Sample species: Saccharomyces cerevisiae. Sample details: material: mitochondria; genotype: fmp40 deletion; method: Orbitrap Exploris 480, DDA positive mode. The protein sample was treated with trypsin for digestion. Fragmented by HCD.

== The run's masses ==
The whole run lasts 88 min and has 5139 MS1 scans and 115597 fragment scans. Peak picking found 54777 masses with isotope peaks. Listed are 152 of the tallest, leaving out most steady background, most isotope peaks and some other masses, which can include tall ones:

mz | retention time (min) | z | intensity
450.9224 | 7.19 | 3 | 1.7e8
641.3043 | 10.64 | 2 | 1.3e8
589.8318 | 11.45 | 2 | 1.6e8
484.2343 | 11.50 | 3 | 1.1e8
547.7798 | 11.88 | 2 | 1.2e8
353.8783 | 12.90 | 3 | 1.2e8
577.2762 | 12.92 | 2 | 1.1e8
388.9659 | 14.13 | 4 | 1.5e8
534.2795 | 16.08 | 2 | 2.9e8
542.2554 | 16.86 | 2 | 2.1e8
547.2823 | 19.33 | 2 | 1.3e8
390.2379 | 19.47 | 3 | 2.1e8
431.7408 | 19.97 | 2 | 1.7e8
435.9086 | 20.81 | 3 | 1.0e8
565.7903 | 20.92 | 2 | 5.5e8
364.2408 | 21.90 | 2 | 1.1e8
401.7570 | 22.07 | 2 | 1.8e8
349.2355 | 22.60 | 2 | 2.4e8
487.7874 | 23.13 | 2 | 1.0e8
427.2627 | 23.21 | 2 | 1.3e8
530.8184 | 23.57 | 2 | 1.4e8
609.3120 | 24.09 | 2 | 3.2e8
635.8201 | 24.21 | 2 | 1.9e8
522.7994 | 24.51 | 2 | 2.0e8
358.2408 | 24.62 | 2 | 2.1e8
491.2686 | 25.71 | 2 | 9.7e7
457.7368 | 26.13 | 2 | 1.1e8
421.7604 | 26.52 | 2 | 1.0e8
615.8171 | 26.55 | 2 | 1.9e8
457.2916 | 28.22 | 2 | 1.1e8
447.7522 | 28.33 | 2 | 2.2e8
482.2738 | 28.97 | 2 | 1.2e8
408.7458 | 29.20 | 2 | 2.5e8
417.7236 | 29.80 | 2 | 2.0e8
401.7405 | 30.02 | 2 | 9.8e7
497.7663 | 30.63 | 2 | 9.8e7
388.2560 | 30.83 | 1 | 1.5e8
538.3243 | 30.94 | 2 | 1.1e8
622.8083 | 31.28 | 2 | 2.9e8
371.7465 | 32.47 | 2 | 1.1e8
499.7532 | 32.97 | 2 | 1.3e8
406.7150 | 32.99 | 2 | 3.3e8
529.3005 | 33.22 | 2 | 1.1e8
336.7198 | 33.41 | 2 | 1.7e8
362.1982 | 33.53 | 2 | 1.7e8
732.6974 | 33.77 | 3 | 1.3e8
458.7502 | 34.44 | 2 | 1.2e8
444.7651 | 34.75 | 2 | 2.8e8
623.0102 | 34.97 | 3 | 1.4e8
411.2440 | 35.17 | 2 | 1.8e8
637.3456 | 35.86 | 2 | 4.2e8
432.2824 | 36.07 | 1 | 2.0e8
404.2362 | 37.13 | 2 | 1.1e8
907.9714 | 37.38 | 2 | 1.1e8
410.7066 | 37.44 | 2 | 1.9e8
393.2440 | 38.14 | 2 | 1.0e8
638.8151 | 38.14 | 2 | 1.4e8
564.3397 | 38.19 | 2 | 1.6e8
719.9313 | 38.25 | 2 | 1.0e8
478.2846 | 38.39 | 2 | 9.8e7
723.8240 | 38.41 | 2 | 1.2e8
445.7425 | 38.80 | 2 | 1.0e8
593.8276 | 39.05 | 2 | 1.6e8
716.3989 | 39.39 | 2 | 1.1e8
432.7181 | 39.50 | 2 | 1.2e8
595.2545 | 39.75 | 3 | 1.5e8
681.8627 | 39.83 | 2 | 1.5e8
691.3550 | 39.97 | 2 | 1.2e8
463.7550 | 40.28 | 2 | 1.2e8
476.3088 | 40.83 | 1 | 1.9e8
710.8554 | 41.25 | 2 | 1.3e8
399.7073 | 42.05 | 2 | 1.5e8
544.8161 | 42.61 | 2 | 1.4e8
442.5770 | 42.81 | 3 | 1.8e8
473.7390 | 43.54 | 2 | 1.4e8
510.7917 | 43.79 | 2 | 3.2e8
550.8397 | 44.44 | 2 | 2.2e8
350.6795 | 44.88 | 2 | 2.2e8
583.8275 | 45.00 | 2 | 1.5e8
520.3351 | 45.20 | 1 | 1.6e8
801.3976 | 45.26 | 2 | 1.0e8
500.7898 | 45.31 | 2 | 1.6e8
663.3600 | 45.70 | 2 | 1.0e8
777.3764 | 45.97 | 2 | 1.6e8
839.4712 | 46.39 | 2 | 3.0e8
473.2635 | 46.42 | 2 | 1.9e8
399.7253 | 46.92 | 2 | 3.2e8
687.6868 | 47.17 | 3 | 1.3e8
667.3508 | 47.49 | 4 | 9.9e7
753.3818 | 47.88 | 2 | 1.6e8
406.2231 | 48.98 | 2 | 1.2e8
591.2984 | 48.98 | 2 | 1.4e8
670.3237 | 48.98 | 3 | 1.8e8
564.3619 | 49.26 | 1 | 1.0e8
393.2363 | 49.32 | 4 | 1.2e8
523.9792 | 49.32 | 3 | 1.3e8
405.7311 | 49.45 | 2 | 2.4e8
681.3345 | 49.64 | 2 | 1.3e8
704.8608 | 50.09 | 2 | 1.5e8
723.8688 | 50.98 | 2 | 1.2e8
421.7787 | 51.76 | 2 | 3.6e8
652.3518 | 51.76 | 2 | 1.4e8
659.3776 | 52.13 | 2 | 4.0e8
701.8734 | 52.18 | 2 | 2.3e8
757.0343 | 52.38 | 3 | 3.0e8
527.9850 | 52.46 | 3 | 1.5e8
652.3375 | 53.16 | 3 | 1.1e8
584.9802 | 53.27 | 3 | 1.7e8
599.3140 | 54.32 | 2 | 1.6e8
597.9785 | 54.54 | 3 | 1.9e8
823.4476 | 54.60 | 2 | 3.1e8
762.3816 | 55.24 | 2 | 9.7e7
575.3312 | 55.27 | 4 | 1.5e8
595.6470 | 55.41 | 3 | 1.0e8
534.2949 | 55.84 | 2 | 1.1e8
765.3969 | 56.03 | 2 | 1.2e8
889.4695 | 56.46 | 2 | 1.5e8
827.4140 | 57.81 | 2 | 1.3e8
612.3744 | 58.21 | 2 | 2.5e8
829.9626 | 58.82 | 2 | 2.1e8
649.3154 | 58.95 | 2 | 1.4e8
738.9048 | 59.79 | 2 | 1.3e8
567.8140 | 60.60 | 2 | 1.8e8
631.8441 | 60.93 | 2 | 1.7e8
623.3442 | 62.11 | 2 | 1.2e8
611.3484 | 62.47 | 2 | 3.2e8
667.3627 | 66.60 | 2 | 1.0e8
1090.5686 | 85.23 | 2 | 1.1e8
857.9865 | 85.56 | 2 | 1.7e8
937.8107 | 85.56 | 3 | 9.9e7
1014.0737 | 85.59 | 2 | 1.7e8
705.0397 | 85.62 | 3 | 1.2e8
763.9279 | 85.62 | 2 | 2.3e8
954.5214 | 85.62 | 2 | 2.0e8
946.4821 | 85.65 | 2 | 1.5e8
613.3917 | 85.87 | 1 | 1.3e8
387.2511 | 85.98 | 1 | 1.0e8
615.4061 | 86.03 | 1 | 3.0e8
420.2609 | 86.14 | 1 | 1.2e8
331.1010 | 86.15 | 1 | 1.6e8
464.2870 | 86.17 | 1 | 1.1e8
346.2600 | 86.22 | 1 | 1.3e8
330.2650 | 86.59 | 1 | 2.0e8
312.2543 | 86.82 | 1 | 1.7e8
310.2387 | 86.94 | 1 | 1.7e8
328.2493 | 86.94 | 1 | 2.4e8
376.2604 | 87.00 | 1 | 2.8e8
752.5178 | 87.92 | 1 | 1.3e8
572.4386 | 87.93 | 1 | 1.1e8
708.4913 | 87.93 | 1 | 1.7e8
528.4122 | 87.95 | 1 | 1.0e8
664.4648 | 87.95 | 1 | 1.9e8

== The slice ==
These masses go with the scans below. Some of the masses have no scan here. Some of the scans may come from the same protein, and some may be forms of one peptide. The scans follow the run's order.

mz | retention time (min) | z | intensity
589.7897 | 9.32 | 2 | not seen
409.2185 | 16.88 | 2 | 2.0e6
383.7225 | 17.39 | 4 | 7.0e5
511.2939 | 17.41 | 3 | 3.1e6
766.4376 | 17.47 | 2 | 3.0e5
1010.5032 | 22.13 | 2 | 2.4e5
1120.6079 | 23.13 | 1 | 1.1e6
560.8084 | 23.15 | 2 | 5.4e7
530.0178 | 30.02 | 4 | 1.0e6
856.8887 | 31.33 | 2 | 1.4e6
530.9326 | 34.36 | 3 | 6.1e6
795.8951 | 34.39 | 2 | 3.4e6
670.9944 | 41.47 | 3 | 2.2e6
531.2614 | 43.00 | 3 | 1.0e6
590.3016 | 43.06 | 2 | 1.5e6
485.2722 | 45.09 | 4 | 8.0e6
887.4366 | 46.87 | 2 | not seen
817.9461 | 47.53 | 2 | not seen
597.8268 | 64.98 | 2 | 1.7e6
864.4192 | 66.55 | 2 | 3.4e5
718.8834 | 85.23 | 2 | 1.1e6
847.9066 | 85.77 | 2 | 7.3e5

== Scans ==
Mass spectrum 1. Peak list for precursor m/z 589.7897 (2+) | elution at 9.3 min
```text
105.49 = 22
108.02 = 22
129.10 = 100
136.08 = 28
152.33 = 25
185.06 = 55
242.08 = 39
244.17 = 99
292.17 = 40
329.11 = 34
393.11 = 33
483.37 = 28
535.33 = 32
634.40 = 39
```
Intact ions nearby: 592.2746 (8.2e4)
Peptide: SN(-17.03)GSSEVYKPK
Estimated probability: 75%
Runners-up: n/a
From: Small ribosomal subunit protein uS11m (MRPS18, P42847), if the peptide is right
Peaks accounted for: y1-H2O (129.10), imm. Y (136.08), b2 (185.06), b3 (242.08), y2 (244.17), int. YK (292.17), b4 (329.11), y4 (535.33), y5 (634.40)

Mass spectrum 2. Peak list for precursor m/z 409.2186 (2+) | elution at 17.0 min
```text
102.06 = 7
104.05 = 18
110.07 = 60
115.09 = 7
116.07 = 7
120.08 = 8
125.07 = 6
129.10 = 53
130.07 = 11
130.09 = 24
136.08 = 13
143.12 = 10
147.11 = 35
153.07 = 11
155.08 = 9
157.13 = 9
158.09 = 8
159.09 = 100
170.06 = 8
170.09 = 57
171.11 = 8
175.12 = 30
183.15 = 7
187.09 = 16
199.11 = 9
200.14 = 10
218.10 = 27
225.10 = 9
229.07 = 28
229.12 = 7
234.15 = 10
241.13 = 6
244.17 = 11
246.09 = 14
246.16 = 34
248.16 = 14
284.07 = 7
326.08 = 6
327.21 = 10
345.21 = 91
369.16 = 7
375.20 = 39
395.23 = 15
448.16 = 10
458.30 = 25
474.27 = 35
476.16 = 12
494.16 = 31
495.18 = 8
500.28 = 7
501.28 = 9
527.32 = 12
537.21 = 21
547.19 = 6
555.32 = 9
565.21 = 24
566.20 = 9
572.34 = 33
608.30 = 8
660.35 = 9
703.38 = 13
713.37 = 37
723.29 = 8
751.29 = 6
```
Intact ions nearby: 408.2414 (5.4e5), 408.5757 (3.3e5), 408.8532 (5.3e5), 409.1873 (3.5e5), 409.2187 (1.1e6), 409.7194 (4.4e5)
Peptide: NMNLPTK
Estimated probability: 99%
Runners-up: n/a
From: Small ribosomal subunit protein uS14m (MRP2, P10663)
Peaks accounted for: imm. M (104.05), y1-H2O (129.10), y1-NH3 (130.09), y1 (147.11), a2 (218.10), b2-NH3 (229.07), b2 (246.09), y2 (248.16), y3-H2O (327.21), y3 (345.21), y4 (458.30), y5-NH3 (555.32), y5 (572.34), y6 (703.38)

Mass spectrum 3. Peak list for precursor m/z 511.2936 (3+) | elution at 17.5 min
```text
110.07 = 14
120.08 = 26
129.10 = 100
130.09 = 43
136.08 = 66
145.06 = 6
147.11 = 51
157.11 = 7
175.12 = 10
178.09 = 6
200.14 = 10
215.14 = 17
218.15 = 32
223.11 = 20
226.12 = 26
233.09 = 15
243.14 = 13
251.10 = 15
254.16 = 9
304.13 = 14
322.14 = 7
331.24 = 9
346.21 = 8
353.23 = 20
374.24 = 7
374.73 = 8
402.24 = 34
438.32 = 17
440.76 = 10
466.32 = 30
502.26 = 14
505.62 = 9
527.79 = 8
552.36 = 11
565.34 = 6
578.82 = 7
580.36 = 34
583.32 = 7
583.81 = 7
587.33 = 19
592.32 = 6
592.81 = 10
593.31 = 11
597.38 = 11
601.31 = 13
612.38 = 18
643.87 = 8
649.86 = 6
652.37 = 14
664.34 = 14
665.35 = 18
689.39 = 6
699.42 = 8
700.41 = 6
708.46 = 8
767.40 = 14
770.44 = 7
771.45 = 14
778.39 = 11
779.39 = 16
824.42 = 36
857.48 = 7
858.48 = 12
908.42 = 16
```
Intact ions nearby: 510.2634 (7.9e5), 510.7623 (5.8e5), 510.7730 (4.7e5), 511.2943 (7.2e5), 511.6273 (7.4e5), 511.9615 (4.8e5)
Peptide: RPVLNKGDSSFIAK
Estimated probability: 99%
Runners-up: n/a
From: Cytochrome c oxidase subunit 5A, mitochondrial (COX5A, P00424)
Peaks accounted for: imm. F (120.08), y1-H2O (129.10), y1-NH3 (130.09), y1 (147.11), y2-H2O (200.14), y2 (218.15), b2 (254.16), int. SSF-H2O (304.13), int. SSF (322.14), y3 (331.24), b6-NH3²⁺ (346.21), b3 (353.23), b7-H2O²⁺ (374.24), b7-NH3²⁺ (374.73), a4 (438.32), b8²⁺ (440.76), b4 (466.32), parent-NH3³⁺ (505.62), b10²⁺ (527.79), a5 (552.36), y5 (565.34), b5 (580.36), b11-H2O²⁺ (592.32), b11-NH3²⁺ (592.81), b11-NH3²⁺ 13C (593.31), y6 (652.37), b6 (708.46), y7 (767.40), y8 (824.42)

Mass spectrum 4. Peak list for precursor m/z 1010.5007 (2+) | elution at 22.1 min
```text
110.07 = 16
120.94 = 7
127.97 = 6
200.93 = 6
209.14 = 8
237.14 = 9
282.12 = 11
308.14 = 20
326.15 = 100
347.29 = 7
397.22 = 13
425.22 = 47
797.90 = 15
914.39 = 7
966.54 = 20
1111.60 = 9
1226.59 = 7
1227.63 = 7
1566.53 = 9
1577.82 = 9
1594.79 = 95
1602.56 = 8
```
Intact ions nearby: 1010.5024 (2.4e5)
Peptide: STHVPVGDDQSQHLELTR with an M+1 precursor
Estimated probability: 60%
Runners-up: n/a
From: Tryptophan--tRNA ligase, mitochondrial (MSW1, P04803), if the peptide is right
Peaks accounted for: imm. H (110.07), int. HV-CO (209.14), int. HV (237.14), b3-H2O (308.14), b3 (326.15), a4 (397.22), b4 (425.22), y14²⁺ (797.90), y9 (1111.60), y14 (1594.79)

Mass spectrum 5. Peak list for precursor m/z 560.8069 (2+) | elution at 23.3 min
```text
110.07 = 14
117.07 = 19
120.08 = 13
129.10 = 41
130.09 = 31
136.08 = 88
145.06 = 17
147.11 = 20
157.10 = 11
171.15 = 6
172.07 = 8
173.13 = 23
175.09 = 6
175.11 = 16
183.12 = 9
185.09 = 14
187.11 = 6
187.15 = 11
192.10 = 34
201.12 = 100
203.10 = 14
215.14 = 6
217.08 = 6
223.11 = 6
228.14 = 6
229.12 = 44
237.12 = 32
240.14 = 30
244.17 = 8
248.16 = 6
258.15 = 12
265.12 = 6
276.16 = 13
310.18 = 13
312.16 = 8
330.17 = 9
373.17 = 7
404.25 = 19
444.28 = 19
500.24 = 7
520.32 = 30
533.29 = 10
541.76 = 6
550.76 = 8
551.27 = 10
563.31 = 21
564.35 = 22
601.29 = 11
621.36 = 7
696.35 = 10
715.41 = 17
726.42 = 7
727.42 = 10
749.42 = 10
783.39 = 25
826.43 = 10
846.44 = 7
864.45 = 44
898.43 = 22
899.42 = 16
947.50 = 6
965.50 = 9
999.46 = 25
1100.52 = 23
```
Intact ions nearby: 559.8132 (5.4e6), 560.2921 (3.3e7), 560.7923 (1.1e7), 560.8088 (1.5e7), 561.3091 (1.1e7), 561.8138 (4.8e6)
Peptide: TIDRDPIYK
Estimated probability: 98%
Runners-up: n/a
From: Aminodeoxychorismate synthase (ABZ1, P37254)
Peaks accounted for: y1-H2O (129.10), y1-NH3 (130.09), imm. Y (136.08), y1 (147.11), a2 (187.15), b2 (215.14), y2 (310.18), b3-H2O (312.16), b3 (330.17), y4 (520.32)

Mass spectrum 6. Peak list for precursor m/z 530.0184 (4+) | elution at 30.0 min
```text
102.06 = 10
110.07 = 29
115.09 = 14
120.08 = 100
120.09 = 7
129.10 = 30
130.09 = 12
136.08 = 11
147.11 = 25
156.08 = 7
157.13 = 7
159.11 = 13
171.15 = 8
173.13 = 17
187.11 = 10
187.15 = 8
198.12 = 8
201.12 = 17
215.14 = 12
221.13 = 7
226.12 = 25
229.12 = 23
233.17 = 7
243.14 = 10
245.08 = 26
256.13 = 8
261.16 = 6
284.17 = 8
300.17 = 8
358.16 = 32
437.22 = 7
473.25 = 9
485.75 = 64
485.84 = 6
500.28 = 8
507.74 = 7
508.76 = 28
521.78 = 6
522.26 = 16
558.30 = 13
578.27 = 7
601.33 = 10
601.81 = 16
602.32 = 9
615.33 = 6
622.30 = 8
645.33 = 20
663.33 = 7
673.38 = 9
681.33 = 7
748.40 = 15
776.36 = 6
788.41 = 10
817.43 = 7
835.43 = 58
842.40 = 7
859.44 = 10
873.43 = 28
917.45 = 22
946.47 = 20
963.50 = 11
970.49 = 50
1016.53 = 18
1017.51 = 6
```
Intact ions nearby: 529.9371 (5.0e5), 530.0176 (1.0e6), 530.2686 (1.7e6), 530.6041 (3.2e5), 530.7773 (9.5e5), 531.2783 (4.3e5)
Peptide: NNTHLTFSSVVEDKNFHK
Estimated probability: 99%
Runners-up: n/a
From: Small ribosomal subunit protein uS11m (MRPS18, P42847)
Peaks accounted for: imm. E (102.06), imm. H (110.07), imm. F (120.08), y1-H2O (129.10), y1-NH3 (130.09), y1 (147.11), y2 (284.17), y8²⁺ (508.76), y9²⁺ (558.30), y10²⁺ (601.81), y11²⁺ (645.33), b6-H2O (663.33), y5 (673.38), b6 (681.33), y6 (788.41), y7 (917.45), y8 (1016.53)

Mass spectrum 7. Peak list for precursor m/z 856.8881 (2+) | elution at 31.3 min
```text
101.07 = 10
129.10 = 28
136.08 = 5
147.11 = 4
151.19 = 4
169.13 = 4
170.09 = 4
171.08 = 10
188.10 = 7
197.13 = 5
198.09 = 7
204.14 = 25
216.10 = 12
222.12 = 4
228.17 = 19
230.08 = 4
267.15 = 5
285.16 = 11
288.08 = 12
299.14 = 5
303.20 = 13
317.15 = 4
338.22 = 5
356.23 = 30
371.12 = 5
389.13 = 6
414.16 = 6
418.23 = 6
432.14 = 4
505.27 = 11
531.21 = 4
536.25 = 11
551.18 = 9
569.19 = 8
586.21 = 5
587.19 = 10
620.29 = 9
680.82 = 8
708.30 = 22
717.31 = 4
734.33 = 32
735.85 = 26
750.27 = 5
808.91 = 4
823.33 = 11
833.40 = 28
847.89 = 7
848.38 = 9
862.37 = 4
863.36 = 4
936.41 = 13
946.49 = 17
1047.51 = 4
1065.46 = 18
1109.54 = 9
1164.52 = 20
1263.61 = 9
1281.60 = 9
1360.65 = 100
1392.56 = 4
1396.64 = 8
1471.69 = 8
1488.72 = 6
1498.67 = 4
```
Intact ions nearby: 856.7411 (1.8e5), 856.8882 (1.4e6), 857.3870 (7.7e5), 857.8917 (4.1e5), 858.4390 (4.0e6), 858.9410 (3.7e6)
Peptide: QSTN(+0.98)GDYLVNDSDVGK
Estimated probability: 99%
Runners-up: n/a
From: Tryptophan--tRNA ligase, mitochondrial (MSW1, P04803)
Peaks accounted for: a1 (101.07), y1-H2O (129.10), imm. Y (136.08), y1 (147.11), a2 (188.10), b2-H2O (198.09), y2 (204.14), b2 (216.10), int. N(+0.98)GD (288.08), b3-H2O (299.14), y3 (303.20), b3 (317.15), int. TN(+0.98)GD (389.13), b4-H2O (414.16), y4 (418.23), int. NDSD (432.14), y5 (505.27), b6-H2O (586.21), b6-NH3 (587.19), y6 (620.29), y7-NH3 (717.31), y7 (734.33), y8 (833.40), parent-H2O²⁺ (847.89), parent-NH3²⁺ (848.38), b8-H2O (862.37), b8-NH3 (863.36), y9 (946.49), y10 (1109.54), y12 (1281.60), b13-H2O (1392.56), y13 (1396.64)

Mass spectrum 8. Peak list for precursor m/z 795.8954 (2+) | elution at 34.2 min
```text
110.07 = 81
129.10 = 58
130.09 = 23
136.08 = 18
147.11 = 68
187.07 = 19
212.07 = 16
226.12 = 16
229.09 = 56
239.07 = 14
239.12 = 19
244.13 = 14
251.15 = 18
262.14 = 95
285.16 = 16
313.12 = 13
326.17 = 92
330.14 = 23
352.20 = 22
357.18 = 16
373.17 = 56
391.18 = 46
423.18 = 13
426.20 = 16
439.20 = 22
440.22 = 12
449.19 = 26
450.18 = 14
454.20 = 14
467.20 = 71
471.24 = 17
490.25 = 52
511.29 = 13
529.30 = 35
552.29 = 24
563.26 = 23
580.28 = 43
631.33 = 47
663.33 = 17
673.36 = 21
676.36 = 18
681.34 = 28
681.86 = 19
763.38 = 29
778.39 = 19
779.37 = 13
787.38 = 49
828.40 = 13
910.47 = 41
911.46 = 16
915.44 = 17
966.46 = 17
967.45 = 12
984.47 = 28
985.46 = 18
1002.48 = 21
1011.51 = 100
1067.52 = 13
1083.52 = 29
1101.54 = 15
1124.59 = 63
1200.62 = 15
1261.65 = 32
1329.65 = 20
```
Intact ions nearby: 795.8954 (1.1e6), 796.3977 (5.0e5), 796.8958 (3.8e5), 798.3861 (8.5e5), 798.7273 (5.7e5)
Relative to scan 6, this peptide measures about 526.27 Da lighter. Recurring here: that scan's b6 and y1. Moved by the same mass: that scan's y6 to 262.14 (y2 here), y7 to 391.18 (y3 here), y8 to 490.25 (y4 here).
Peptide: NNTHLTFSSVVEDK
Estimated probability: 99%
Runners-up: n/a
From: Small ribosomal subunit protein uS11m (MRPS18, P42847)
Peaks accounted for: imm. H (110.07), y1-H2O (129.10), y1-NH3 (130.09), y1 (147.11), b2-NH3 (212.07), b2 (229.09), int. TH (239.12), y2-H2O (244.13), int. HL (251.15), y2 (262.14), b3-NH3 (313.12), b3 (330.14), int. THL (352.20), y3-H2O (373.17), y3 (391.18), a4 (439.20), b4-H2O (449.19), b4-NH3 (450.18), b4 (467.20), y4 (490.25), a5 (552.29), b5-NH3 (563.26), b5 (580.28), y11²⁺ (631.33), b6-H2O (663.33), y6 (676.36), b6 (681.34), y12²⁺ (681.86), y7 (763.38), parent-NH3²⁺ (787.38), b7 (828.40), y8 (910.47), b8 (915.44), b9-H2O (984.47), b9 (1002.48), y9 (1011.51), b10-H2O (1083.52), b10 (1101.54), y10 (1124.59), b11 (1200.62), y11 (1261.65), b12 (1329.65)

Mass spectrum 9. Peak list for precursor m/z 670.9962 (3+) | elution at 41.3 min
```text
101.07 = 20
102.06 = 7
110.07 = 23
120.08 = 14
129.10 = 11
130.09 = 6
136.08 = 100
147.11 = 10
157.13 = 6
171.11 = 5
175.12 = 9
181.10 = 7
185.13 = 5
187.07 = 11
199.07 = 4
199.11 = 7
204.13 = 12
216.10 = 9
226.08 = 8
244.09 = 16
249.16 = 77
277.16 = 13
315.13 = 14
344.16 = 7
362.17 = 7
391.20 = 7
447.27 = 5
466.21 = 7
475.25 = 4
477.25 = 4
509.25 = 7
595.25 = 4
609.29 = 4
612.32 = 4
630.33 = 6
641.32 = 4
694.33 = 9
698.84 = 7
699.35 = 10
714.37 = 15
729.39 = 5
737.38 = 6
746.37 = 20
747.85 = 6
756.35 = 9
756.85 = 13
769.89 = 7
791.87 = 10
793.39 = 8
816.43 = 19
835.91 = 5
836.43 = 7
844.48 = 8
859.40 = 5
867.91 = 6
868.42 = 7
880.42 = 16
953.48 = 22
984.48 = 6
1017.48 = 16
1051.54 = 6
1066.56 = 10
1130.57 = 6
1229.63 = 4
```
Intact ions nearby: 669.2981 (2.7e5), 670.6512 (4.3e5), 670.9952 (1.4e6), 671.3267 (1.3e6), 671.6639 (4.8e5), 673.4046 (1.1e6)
Peptide: YINEPTYLHSVVESGM(+15.99)R
Estimated probability: 99%
Runners-up: n/a
From: Tryptophan--tRNA ligase, mitochondrial (MSW1, P04803)
Peaks accounted for: imm. E (102.06), imm. H (110.07), imm. Y (136.08), int. PT-CO (171.11), y1 (175.12), int. PT-H2O (181.10), int. PT (199.11), a2 (249.16), b2 (277.16), int. PTY-H2O (344.16), int. PTY (362.17), b3 (391.20), y4 (466.21), y9-CH4SO²⁺ (477.25), y9²⁺ (509.25), y5 (595.25), int. PTYLH (612.32), y6-CH4SO (630.33), y6 (694.33), int. PTYLHS (699.35), y13-CH4SO²⁺ (714.37), y7-CH4SO (729.39), y13²⁺ (746.37), y7 (793.39), y8-CH4SO (816.43), y15-CH4SO²⁺ (835.91), y15-NH3²⁺ (859.40), y15²⁺ (867.91), y15²⁺ 13C (868.42), y8 (880.42), y9-CH4SO (953.48), y9 (1017.48), y10-CH4SO (1066.56), y10 (1130.57), y11-CH4SO (1229.63)

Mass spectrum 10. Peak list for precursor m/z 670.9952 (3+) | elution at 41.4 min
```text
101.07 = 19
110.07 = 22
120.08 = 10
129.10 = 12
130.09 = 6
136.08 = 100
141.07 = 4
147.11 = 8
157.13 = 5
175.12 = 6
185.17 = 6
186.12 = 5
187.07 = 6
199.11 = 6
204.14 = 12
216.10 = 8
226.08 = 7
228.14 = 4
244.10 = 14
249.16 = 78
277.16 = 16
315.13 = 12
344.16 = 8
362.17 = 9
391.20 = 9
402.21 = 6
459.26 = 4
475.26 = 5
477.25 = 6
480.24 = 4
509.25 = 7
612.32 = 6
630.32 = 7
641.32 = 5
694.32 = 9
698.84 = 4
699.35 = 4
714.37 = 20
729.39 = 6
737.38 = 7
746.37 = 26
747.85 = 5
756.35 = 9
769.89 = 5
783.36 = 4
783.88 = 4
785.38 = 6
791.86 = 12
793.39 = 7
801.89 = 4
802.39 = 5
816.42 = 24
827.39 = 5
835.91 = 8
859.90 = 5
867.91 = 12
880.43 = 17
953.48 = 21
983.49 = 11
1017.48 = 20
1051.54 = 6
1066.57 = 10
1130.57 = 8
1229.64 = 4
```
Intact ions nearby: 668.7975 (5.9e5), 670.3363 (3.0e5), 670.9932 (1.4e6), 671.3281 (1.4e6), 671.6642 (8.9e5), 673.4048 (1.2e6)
The same precursor as scan 9 and at about the same time. Recurring here: that scan's y6, y7, y8, y9, y9²⁺, y10, y13²⁺ and y15²⁺.
Peptide: YINEPTYLHSVVESGM(+15.99)R
Estimated probability: 99%
Runners-up: n/a
From: Tryptophan--tRNA ligase, mitochondrial (MSW1, P04803)
Peaks accounted for: imm. H (110.07), imm. Y (136.08), y1 (175.12), int. PT (199.11), int. NE-CO (216.10), int. NE-H2O (226.08), int. IN (228.14), int. NE (244.10), a2 (249.16), b2 (277.16), int. PTY-H2O (344.16), int. PTY (362.17), b3 (391.20), y4-CH4SO (402.21), int. PTYL (475.26), y9-CH4SO²⁺ (477.25), y9²⁺ (509.25), int. PTYLH (612.32), y6 (694.32), int. PTYLHS (699.35), y13-CH4SO²⁺ (714.37), y7-CH4SO (729.39), y13-H2O²⁺ (737.38), y13²⁺ (746.37), y7 (793.39), y14-H2O²⁺ (801.89), y14-NH3²⁺ (802.39), y8-CH4SO (816.42), y15-CH4SO²⁺ (835.91), y15²⁺ (867.91), y8 (880.43), y9-CH4SO (953.48), y9 (1017.48), y10-CH4SO (1066.57), y10 (1130.57), y11-CH4SO (1229.64)

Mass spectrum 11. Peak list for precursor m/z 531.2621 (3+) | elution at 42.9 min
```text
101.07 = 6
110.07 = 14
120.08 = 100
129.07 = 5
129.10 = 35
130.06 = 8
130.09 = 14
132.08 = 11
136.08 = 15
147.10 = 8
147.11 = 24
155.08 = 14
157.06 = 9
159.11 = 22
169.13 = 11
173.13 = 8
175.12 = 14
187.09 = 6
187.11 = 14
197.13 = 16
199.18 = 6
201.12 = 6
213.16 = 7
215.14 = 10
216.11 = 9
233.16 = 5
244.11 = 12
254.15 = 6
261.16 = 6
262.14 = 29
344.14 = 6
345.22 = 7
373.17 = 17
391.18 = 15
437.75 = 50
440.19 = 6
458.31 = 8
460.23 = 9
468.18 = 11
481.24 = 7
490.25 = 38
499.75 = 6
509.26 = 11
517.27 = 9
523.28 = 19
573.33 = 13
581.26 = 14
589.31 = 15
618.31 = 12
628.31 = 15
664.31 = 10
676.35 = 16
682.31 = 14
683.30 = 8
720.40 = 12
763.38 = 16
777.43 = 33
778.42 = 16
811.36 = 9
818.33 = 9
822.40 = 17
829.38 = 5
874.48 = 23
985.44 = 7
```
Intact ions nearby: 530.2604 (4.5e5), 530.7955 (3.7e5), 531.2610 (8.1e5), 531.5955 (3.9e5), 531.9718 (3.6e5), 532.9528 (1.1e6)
Compared with scan 8, the neutral mass is about 0.99 Da heavier. Shared peaks include scan 8's y1, y2, y3, y4, y6 and y7. Moved by the same mass: that scan's b4 to 468.18, b5 to 581.26, b6 to 682.31, b7 to 829.38.
Peptide: N(+0.98)NTHLTFSSVVEDK
Estimated probability: 70%
Runners-up: NN(+0.98)THLTFSSVVEDK (30%)
From: Small ribosomal subunit protein uS11m (MRPS18, P42847)
Fragments explained for the leading candidate: imm. H (110.07), imm. F (120.08), y1-H2O (129.10), y1-NH3 (130.09), y1 (147.11), int. SV-CO (159.11), y3-H2O²⁺ (187.09), int. SV (187.11), int. LT-H2O (197.13), int. LT (215.14), y2 (262.14), int. VED (344.14), y3-H2O (373.17), y3 (391.18), a4 (440.19), b4 (468.18), y4 (490.25), b5 (581.26), y5 (589.31), b6-H2O (664.31), y6 (676.35), b6 (682.31), y7 (763.38), b7-H2O (811.36), b7 (829.38), b9-H2O (985.44)

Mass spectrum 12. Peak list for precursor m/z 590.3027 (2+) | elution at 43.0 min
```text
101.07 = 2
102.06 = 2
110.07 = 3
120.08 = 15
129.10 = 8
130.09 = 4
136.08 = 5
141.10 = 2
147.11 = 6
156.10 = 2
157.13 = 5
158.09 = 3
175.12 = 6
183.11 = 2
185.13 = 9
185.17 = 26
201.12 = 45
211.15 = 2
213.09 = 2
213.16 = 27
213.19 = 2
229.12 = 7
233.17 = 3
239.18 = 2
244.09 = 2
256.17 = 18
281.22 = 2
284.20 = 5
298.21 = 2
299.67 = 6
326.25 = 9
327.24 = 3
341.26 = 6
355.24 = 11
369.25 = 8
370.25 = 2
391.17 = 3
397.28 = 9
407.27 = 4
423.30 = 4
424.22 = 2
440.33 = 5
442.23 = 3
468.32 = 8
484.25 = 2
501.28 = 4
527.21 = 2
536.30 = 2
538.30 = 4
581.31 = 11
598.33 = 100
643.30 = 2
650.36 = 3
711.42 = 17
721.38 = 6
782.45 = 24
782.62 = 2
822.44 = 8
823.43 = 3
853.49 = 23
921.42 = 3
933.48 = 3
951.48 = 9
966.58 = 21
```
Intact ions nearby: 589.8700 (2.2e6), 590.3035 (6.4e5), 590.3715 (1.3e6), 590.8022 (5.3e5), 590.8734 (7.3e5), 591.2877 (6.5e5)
Peptide: DIETANEFIK
Estimated probability: 99%
Runners-up: n/a
From: Protein MSS2, mitochondrial (MSS2, P40990)
Peaks accounted for: imm. E (102.06), imm. F (120.08), y1-H2O (129.10), y1-NH3 (130.09), y1 (147.11), a2 (201.12), b2 (229.12), int. NEF (391.17), y3 (407.27), y4 (536.30), y5 (650.36), y6 (721.38), y7 (822.44), y8-H2O (933.48), y8 (951.48)
Likely interfering peptide: LVLAAIPPTQR, charge 2, m/z 589.87; its peaks: y1 (175.12), b2 (213.16), b3 (326.25), b4 (397.28), b5 (468.32), y4 (501.28), y5 (598.33), y6 (711.42), y7 (782.45), y8 (853.49), y9 (966.58)

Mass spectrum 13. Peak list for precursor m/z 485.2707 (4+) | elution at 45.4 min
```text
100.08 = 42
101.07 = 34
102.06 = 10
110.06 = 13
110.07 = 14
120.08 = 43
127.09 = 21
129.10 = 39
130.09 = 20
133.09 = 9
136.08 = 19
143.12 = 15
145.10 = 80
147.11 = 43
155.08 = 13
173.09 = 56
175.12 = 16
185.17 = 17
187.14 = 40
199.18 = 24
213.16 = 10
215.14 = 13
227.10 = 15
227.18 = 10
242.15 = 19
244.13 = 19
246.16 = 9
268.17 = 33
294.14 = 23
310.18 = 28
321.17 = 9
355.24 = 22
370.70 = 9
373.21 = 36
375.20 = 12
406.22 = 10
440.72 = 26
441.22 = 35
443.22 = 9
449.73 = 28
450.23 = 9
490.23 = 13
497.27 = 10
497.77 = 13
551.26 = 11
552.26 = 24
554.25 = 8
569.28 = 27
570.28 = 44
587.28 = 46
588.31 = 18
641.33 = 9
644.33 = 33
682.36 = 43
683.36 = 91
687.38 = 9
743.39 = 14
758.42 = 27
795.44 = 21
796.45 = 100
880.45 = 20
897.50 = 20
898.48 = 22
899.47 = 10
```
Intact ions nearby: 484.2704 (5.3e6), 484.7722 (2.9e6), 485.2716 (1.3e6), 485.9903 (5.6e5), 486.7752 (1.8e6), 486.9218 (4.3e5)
Peptide: FRHEAVASILAVGVDPEK
Estimated probability: 99%
Runners-up: n/a
From: Tryptophan--tRNA ligase, mitochondrial (MSW1, P04803)
Peaks accounted for: imm. E (102.06), imm. H (110.07), imm. F (120.08), y1-H2O (129.10), y1-NH3 (130.09), y1 (147.11), int. AVA (242.15), b5²⁺ (321.17), b6²⁺ (370.70), y3 (373.21), b7²⁺ (406.22), b8-H2O²⁺ (440.72), b8-NH3²⁺ (441.22), b8²⁺ (449.73), b9-H2O²⁺ (497.27), b9-NH3²⁺ (497.77), b4 (570.28), b5 (641.33), y6 (644.33), y7 (743.39), b8-H2O (880.45)

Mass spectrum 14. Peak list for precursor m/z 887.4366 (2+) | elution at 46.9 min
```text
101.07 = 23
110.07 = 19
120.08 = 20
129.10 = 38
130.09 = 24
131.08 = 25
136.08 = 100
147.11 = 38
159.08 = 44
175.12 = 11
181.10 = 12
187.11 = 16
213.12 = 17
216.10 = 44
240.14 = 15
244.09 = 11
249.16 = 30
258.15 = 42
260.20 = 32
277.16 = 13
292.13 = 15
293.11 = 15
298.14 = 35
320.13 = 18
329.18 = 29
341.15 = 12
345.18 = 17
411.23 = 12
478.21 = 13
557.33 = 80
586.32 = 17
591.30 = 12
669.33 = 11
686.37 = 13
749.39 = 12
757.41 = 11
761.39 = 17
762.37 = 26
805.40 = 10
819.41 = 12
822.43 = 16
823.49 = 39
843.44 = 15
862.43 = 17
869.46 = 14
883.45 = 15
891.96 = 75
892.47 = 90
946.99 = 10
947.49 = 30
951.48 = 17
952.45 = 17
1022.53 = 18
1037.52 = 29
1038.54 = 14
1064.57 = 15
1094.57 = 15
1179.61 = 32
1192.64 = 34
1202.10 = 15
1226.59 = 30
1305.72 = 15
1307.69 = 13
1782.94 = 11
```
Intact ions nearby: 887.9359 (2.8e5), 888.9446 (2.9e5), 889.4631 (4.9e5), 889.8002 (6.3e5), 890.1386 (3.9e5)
Peptide: SSYEKDIETANEFIK
Estimated probability: 99%
Runners-up: n/a
From: Protein MSS2, mitochondrial (MSS2, P40990)
Peaks accounted for: imm. F (120.08), y1-H2O (129.10), y1-NH3 (130.09), imm. Y (136.08), y1 (147.11), y2 (260.20), b3-H2O (320.13), y7-NH3 (805.40), y8 (951.48), y9 (1064.57), y10 (1179.61), y11 (1307.69)

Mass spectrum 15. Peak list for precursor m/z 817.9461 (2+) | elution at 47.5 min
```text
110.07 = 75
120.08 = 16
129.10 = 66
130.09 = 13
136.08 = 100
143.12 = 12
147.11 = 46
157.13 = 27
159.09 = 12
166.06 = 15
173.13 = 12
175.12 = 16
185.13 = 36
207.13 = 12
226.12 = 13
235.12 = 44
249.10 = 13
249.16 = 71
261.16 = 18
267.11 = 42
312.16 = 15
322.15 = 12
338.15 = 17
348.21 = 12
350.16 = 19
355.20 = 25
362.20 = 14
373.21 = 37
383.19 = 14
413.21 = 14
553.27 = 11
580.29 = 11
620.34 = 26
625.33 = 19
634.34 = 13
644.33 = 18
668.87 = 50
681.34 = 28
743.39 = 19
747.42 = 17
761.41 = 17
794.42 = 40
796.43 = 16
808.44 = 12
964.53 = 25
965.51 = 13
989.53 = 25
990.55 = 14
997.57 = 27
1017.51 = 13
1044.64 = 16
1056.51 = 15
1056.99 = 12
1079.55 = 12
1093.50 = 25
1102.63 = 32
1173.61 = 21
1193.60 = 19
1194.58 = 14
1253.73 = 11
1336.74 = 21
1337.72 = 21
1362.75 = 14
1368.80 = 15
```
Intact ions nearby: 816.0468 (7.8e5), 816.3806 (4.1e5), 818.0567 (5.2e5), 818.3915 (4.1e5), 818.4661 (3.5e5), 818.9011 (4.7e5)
Against scan 13, this peptide measures about 303.18 Da lighter. Shared peaks include that scan's y1, y3 and y6. Moved by the same mass: scan 13's b4 to 267.11 (b2 here), b5 to 338.15 (b3 here).
Peptide: HEAVASILAVGVDPEK
Estimated probability: 90%
Runners-up: n/a
From: Tryptophan--tRNA ligase, mitochondrial (MSW1, P04803)
Peaks accounted for: imm. H (110.07), y1-H2O (129.10), y1-NH3 (130.09), y1 (147.11), b2-H2O (249.10), b2 (267.11), int. VDP (312.16), b3 (338.15), y3-H2O (355.20), y3 (373.21), y6 (644.33), y8-H2O (796.43)

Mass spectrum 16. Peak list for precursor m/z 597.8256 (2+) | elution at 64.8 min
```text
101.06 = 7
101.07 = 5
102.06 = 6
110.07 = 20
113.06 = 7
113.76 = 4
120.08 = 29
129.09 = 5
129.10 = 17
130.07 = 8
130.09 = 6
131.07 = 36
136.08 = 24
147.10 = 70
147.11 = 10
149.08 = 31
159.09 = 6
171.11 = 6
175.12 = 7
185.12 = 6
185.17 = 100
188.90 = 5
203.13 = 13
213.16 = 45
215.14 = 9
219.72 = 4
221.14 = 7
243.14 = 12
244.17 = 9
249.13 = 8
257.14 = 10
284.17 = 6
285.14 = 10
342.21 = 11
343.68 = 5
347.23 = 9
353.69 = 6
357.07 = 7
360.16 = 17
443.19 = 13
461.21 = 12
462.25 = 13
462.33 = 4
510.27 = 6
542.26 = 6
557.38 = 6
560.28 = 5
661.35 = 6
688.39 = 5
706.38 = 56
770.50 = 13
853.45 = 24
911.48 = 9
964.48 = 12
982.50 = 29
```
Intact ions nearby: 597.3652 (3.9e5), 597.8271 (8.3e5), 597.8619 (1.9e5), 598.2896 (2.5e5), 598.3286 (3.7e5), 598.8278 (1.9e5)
Peptide: VIEFPFDTVK
Estimated probability: 99%
Runners-up: n/a
From: Mitochondrial ornithine transporter 1 (ORT1, Q12375)
Peaks accounted for: imm. E (102.06), imm. F (120.08), y1-H2O (129.10), y1-NH3 (130.09), y1 (147.11), a2 (185.17), b2 (213.16), int. IE-CO (215.14), int. IE (243.14), b3 (342.21), y3 (347.23), y6²⁺ (353.69), int. PFD (360.16), int. PFDT (461.21), y4 (462.25), y6 (706.38), y7 (853.45), y8-H2O (964.48), y8 (982.50)

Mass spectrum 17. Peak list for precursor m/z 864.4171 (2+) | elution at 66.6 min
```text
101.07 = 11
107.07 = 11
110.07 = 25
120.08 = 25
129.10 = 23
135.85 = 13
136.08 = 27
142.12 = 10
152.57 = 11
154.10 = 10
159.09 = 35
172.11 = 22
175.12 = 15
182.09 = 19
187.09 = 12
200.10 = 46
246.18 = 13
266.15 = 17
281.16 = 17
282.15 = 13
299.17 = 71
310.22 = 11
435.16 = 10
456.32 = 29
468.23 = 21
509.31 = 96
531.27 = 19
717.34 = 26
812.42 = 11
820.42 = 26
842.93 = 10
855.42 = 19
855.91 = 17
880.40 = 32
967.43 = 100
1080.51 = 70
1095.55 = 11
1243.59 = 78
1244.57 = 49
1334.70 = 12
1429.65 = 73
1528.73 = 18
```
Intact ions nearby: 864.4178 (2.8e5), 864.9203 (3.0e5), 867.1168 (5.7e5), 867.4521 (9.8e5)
Peptide: QAVWYISYGEW(+15.99)GPR
Estimated probability: 70%
Runners-up: n/a
From: Cytochrome c oxidase subunit 5A, mitochondrial (COX5A, P00424), if the peptide is right
Peaks accounted for: a1 (101.07), imm. Y (136.08), imm. W (159.09), a2 (172.11), y1 (175.12), b2-H2O (182.09), b2 (200.10), b3-H2O (281.16), b3-NH3 (282.15), b3 (299.17), b4-NH3 (468.23), y4 (531.27), y6 (717.34), parent-H2O²⁺ (855.42), parent-NH3²⁺ (855.91), y7 (880.40), y8 (967.43), y9 (1080.51), y10 (1243.59), y11 (1429.65), y12 (1528.73)

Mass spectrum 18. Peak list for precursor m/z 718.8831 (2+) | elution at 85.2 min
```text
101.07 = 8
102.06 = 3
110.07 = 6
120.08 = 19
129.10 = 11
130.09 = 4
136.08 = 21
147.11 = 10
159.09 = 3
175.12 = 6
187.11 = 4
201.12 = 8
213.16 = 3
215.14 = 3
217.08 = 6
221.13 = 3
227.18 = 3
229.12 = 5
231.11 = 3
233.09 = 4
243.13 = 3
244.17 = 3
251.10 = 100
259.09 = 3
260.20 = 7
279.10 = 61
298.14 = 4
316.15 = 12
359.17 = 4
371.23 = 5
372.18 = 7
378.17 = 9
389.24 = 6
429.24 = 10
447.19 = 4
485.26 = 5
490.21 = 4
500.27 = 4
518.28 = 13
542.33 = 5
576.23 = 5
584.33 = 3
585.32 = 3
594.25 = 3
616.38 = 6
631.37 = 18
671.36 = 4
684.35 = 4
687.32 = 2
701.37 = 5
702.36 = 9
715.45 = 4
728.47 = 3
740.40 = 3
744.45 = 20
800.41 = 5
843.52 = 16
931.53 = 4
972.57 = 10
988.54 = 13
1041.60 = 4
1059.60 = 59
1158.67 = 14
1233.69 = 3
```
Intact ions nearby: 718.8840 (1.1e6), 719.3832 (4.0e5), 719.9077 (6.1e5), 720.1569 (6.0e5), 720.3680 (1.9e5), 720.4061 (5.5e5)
Peptide: DYVSEVIIEELK
Estimated probability: 99%
Runners-up: n/a
From: Tryptophan--tRNA ligase, mitochondrial (MSW1, P04803)
Peaks accounted for: imm. E (102.06), y1-H2O (129.10), y1-NH3 (130.09), imm. Y (136.08), y1 (147.11), int. VS (187.11), int. EV-CO (201.12), int. VI (213.16), int. IE-CO (215.14), int. SE (217.08), int. II (227.18), int. EV (229.12), int. IE (243.13), a2 (251.10), int. EE (259.09), y2 (260.20), b2 (279.10), int. VSE-H2O (298.14), int. VSE (316.15), y3-H2O (371.23), int. IEE (372.18), b3 (378.17), y3 (389.24), int. SEVI (429.24), b4-H2O (447.19), int. IIEE (485.26), y4-H2O (500.27), y4 (518.28), b5-H2O (576.23), b5 (594.25), y5 (631.37), y6 (744.45), y7 (843.52), y8 (972.57), y9-H2O (1041.60), y9 (1059.60), y10 (1158.67)

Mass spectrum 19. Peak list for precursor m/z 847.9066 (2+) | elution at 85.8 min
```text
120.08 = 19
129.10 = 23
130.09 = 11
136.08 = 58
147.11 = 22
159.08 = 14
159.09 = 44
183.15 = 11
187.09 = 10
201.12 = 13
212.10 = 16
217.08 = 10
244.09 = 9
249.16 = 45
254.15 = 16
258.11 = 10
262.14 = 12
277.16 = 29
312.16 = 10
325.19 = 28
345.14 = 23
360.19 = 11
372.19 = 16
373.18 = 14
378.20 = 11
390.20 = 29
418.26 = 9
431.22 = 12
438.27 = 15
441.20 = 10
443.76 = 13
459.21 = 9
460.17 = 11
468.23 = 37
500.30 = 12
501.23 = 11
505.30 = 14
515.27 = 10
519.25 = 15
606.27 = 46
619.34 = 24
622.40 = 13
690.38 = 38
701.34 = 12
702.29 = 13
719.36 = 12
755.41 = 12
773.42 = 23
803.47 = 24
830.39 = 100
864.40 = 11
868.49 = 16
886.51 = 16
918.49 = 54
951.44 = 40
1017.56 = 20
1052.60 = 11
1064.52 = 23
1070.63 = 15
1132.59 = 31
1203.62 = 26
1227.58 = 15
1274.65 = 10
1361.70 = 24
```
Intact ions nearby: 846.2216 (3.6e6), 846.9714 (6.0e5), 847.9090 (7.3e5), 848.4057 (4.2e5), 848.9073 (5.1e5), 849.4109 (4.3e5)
Peptide: (-17.03)-QAVWYISYGEWGPR
Estimated probability: 90%
Runners-up: n/a
From: Cytochrome c oxidase subunit 5A, mitochondrial (COX5A, P00424)
Peaks accounted for: imm. Y (136.08), imm. W (159.09), a3 (254.15), b4 (468.23), y4 (515.27), y6 (701.34), y7 (864.40), y8 (951.44), y9 (1064.52), y10 (1227.58)

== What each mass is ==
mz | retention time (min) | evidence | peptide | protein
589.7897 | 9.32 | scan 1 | SN(-17.03)GSSEVYKPK (uncertain) | MRPS18, if the peptide is right
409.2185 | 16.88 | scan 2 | NMNLPTK | MRP2
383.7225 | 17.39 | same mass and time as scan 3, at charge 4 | RPVLNKGDSSFIAK | COX5A
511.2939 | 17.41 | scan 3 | RPVLNKGDSSFIAK | COX5A
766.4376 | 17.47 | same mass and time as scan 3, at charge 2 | RPVLNKGDSSFIAK | COX5A
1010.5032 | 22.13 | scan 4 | STHVPVGDDQSQHLELTR with an M+1 precursor (uncertain) | MSW1, if the peptide is right
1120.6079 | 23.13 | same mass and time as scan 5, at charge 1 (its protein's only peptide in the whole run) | TIDRDPIYK | ABZ1 (rests on one peptide)
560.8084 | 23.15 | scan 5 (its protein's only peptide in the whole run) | TIDRDPIYK | ABZ1 (rests on one peptide)
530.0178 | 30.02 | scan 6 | NNTHLTFSSVVEDKNFHK | MRPS18
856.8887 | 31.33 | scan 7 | QSTN(+0.98)GDYLVNDSDVGK | MSW1
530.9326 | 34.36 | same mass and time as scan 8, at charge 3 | NNTHLTFSSVVEDK | MRPS18
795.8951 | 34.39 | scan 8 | NNTHLTFSSVVEDK | MRPS18
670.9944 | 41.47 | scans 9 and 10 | YINEPTYLHSVVESGM(+15.99)R | MSW1
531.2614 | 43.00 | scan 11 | N(+0.98)NTHLTFSSVVEDK (site uncertain) | MRPS18
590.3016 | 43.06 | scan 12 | DIETANEFIK | MSS2
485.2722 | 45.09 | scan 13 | FRHEAVASILAVGVDPEK | MSW1
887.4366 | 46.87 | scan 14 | SSYEKDIETANEFIK | MSS2
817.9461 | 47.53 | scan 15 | HEAVASILAVGVDPEK | MSW1
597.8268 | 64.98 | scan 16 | VIEFPFDTVK | ORT1
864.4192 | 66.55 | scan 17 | QAVWYISYGEW(+15.99)GPR (uncertain) | COX5A, if the peptide is right
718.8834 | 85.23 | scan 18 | DYVSEVIIEELK | MSW1
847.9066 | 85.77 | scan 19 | (-17.03)-QAVWYISYGEWGPR | COX5A

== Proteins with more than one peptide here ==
- Scans 3 and 19: 2 peptides of Cytochrome c oxidase subunit 5A, mitochondrial (COX5A, P00424). These scans cover residues 70-97 of its 153 residues. Scan 17 may belong here too.
- Scans 6, 8 and 11: 2 peptides of Small ribosomal subunit protein uS11m (MRPS18, P42847). These scans cover residues 85-102 of its 217 residues. Scan 1 may belong here too.
- Scans 7, 9, 10, 13, 15 and 18: 5 peptides of Tryptophan--tRNA ligase, mitochondrial (MSW1, P04803). These scans cover residues 95-112, 154-169, 324-335 and 344-360 of its 379 residues. Scan 4 may belong here too.
- Scans 12 and 14: 2 peptides of Protein MSS2, mitochondrial (MSS2, P40990). These scans cover residues 133-147 of its 351 residues.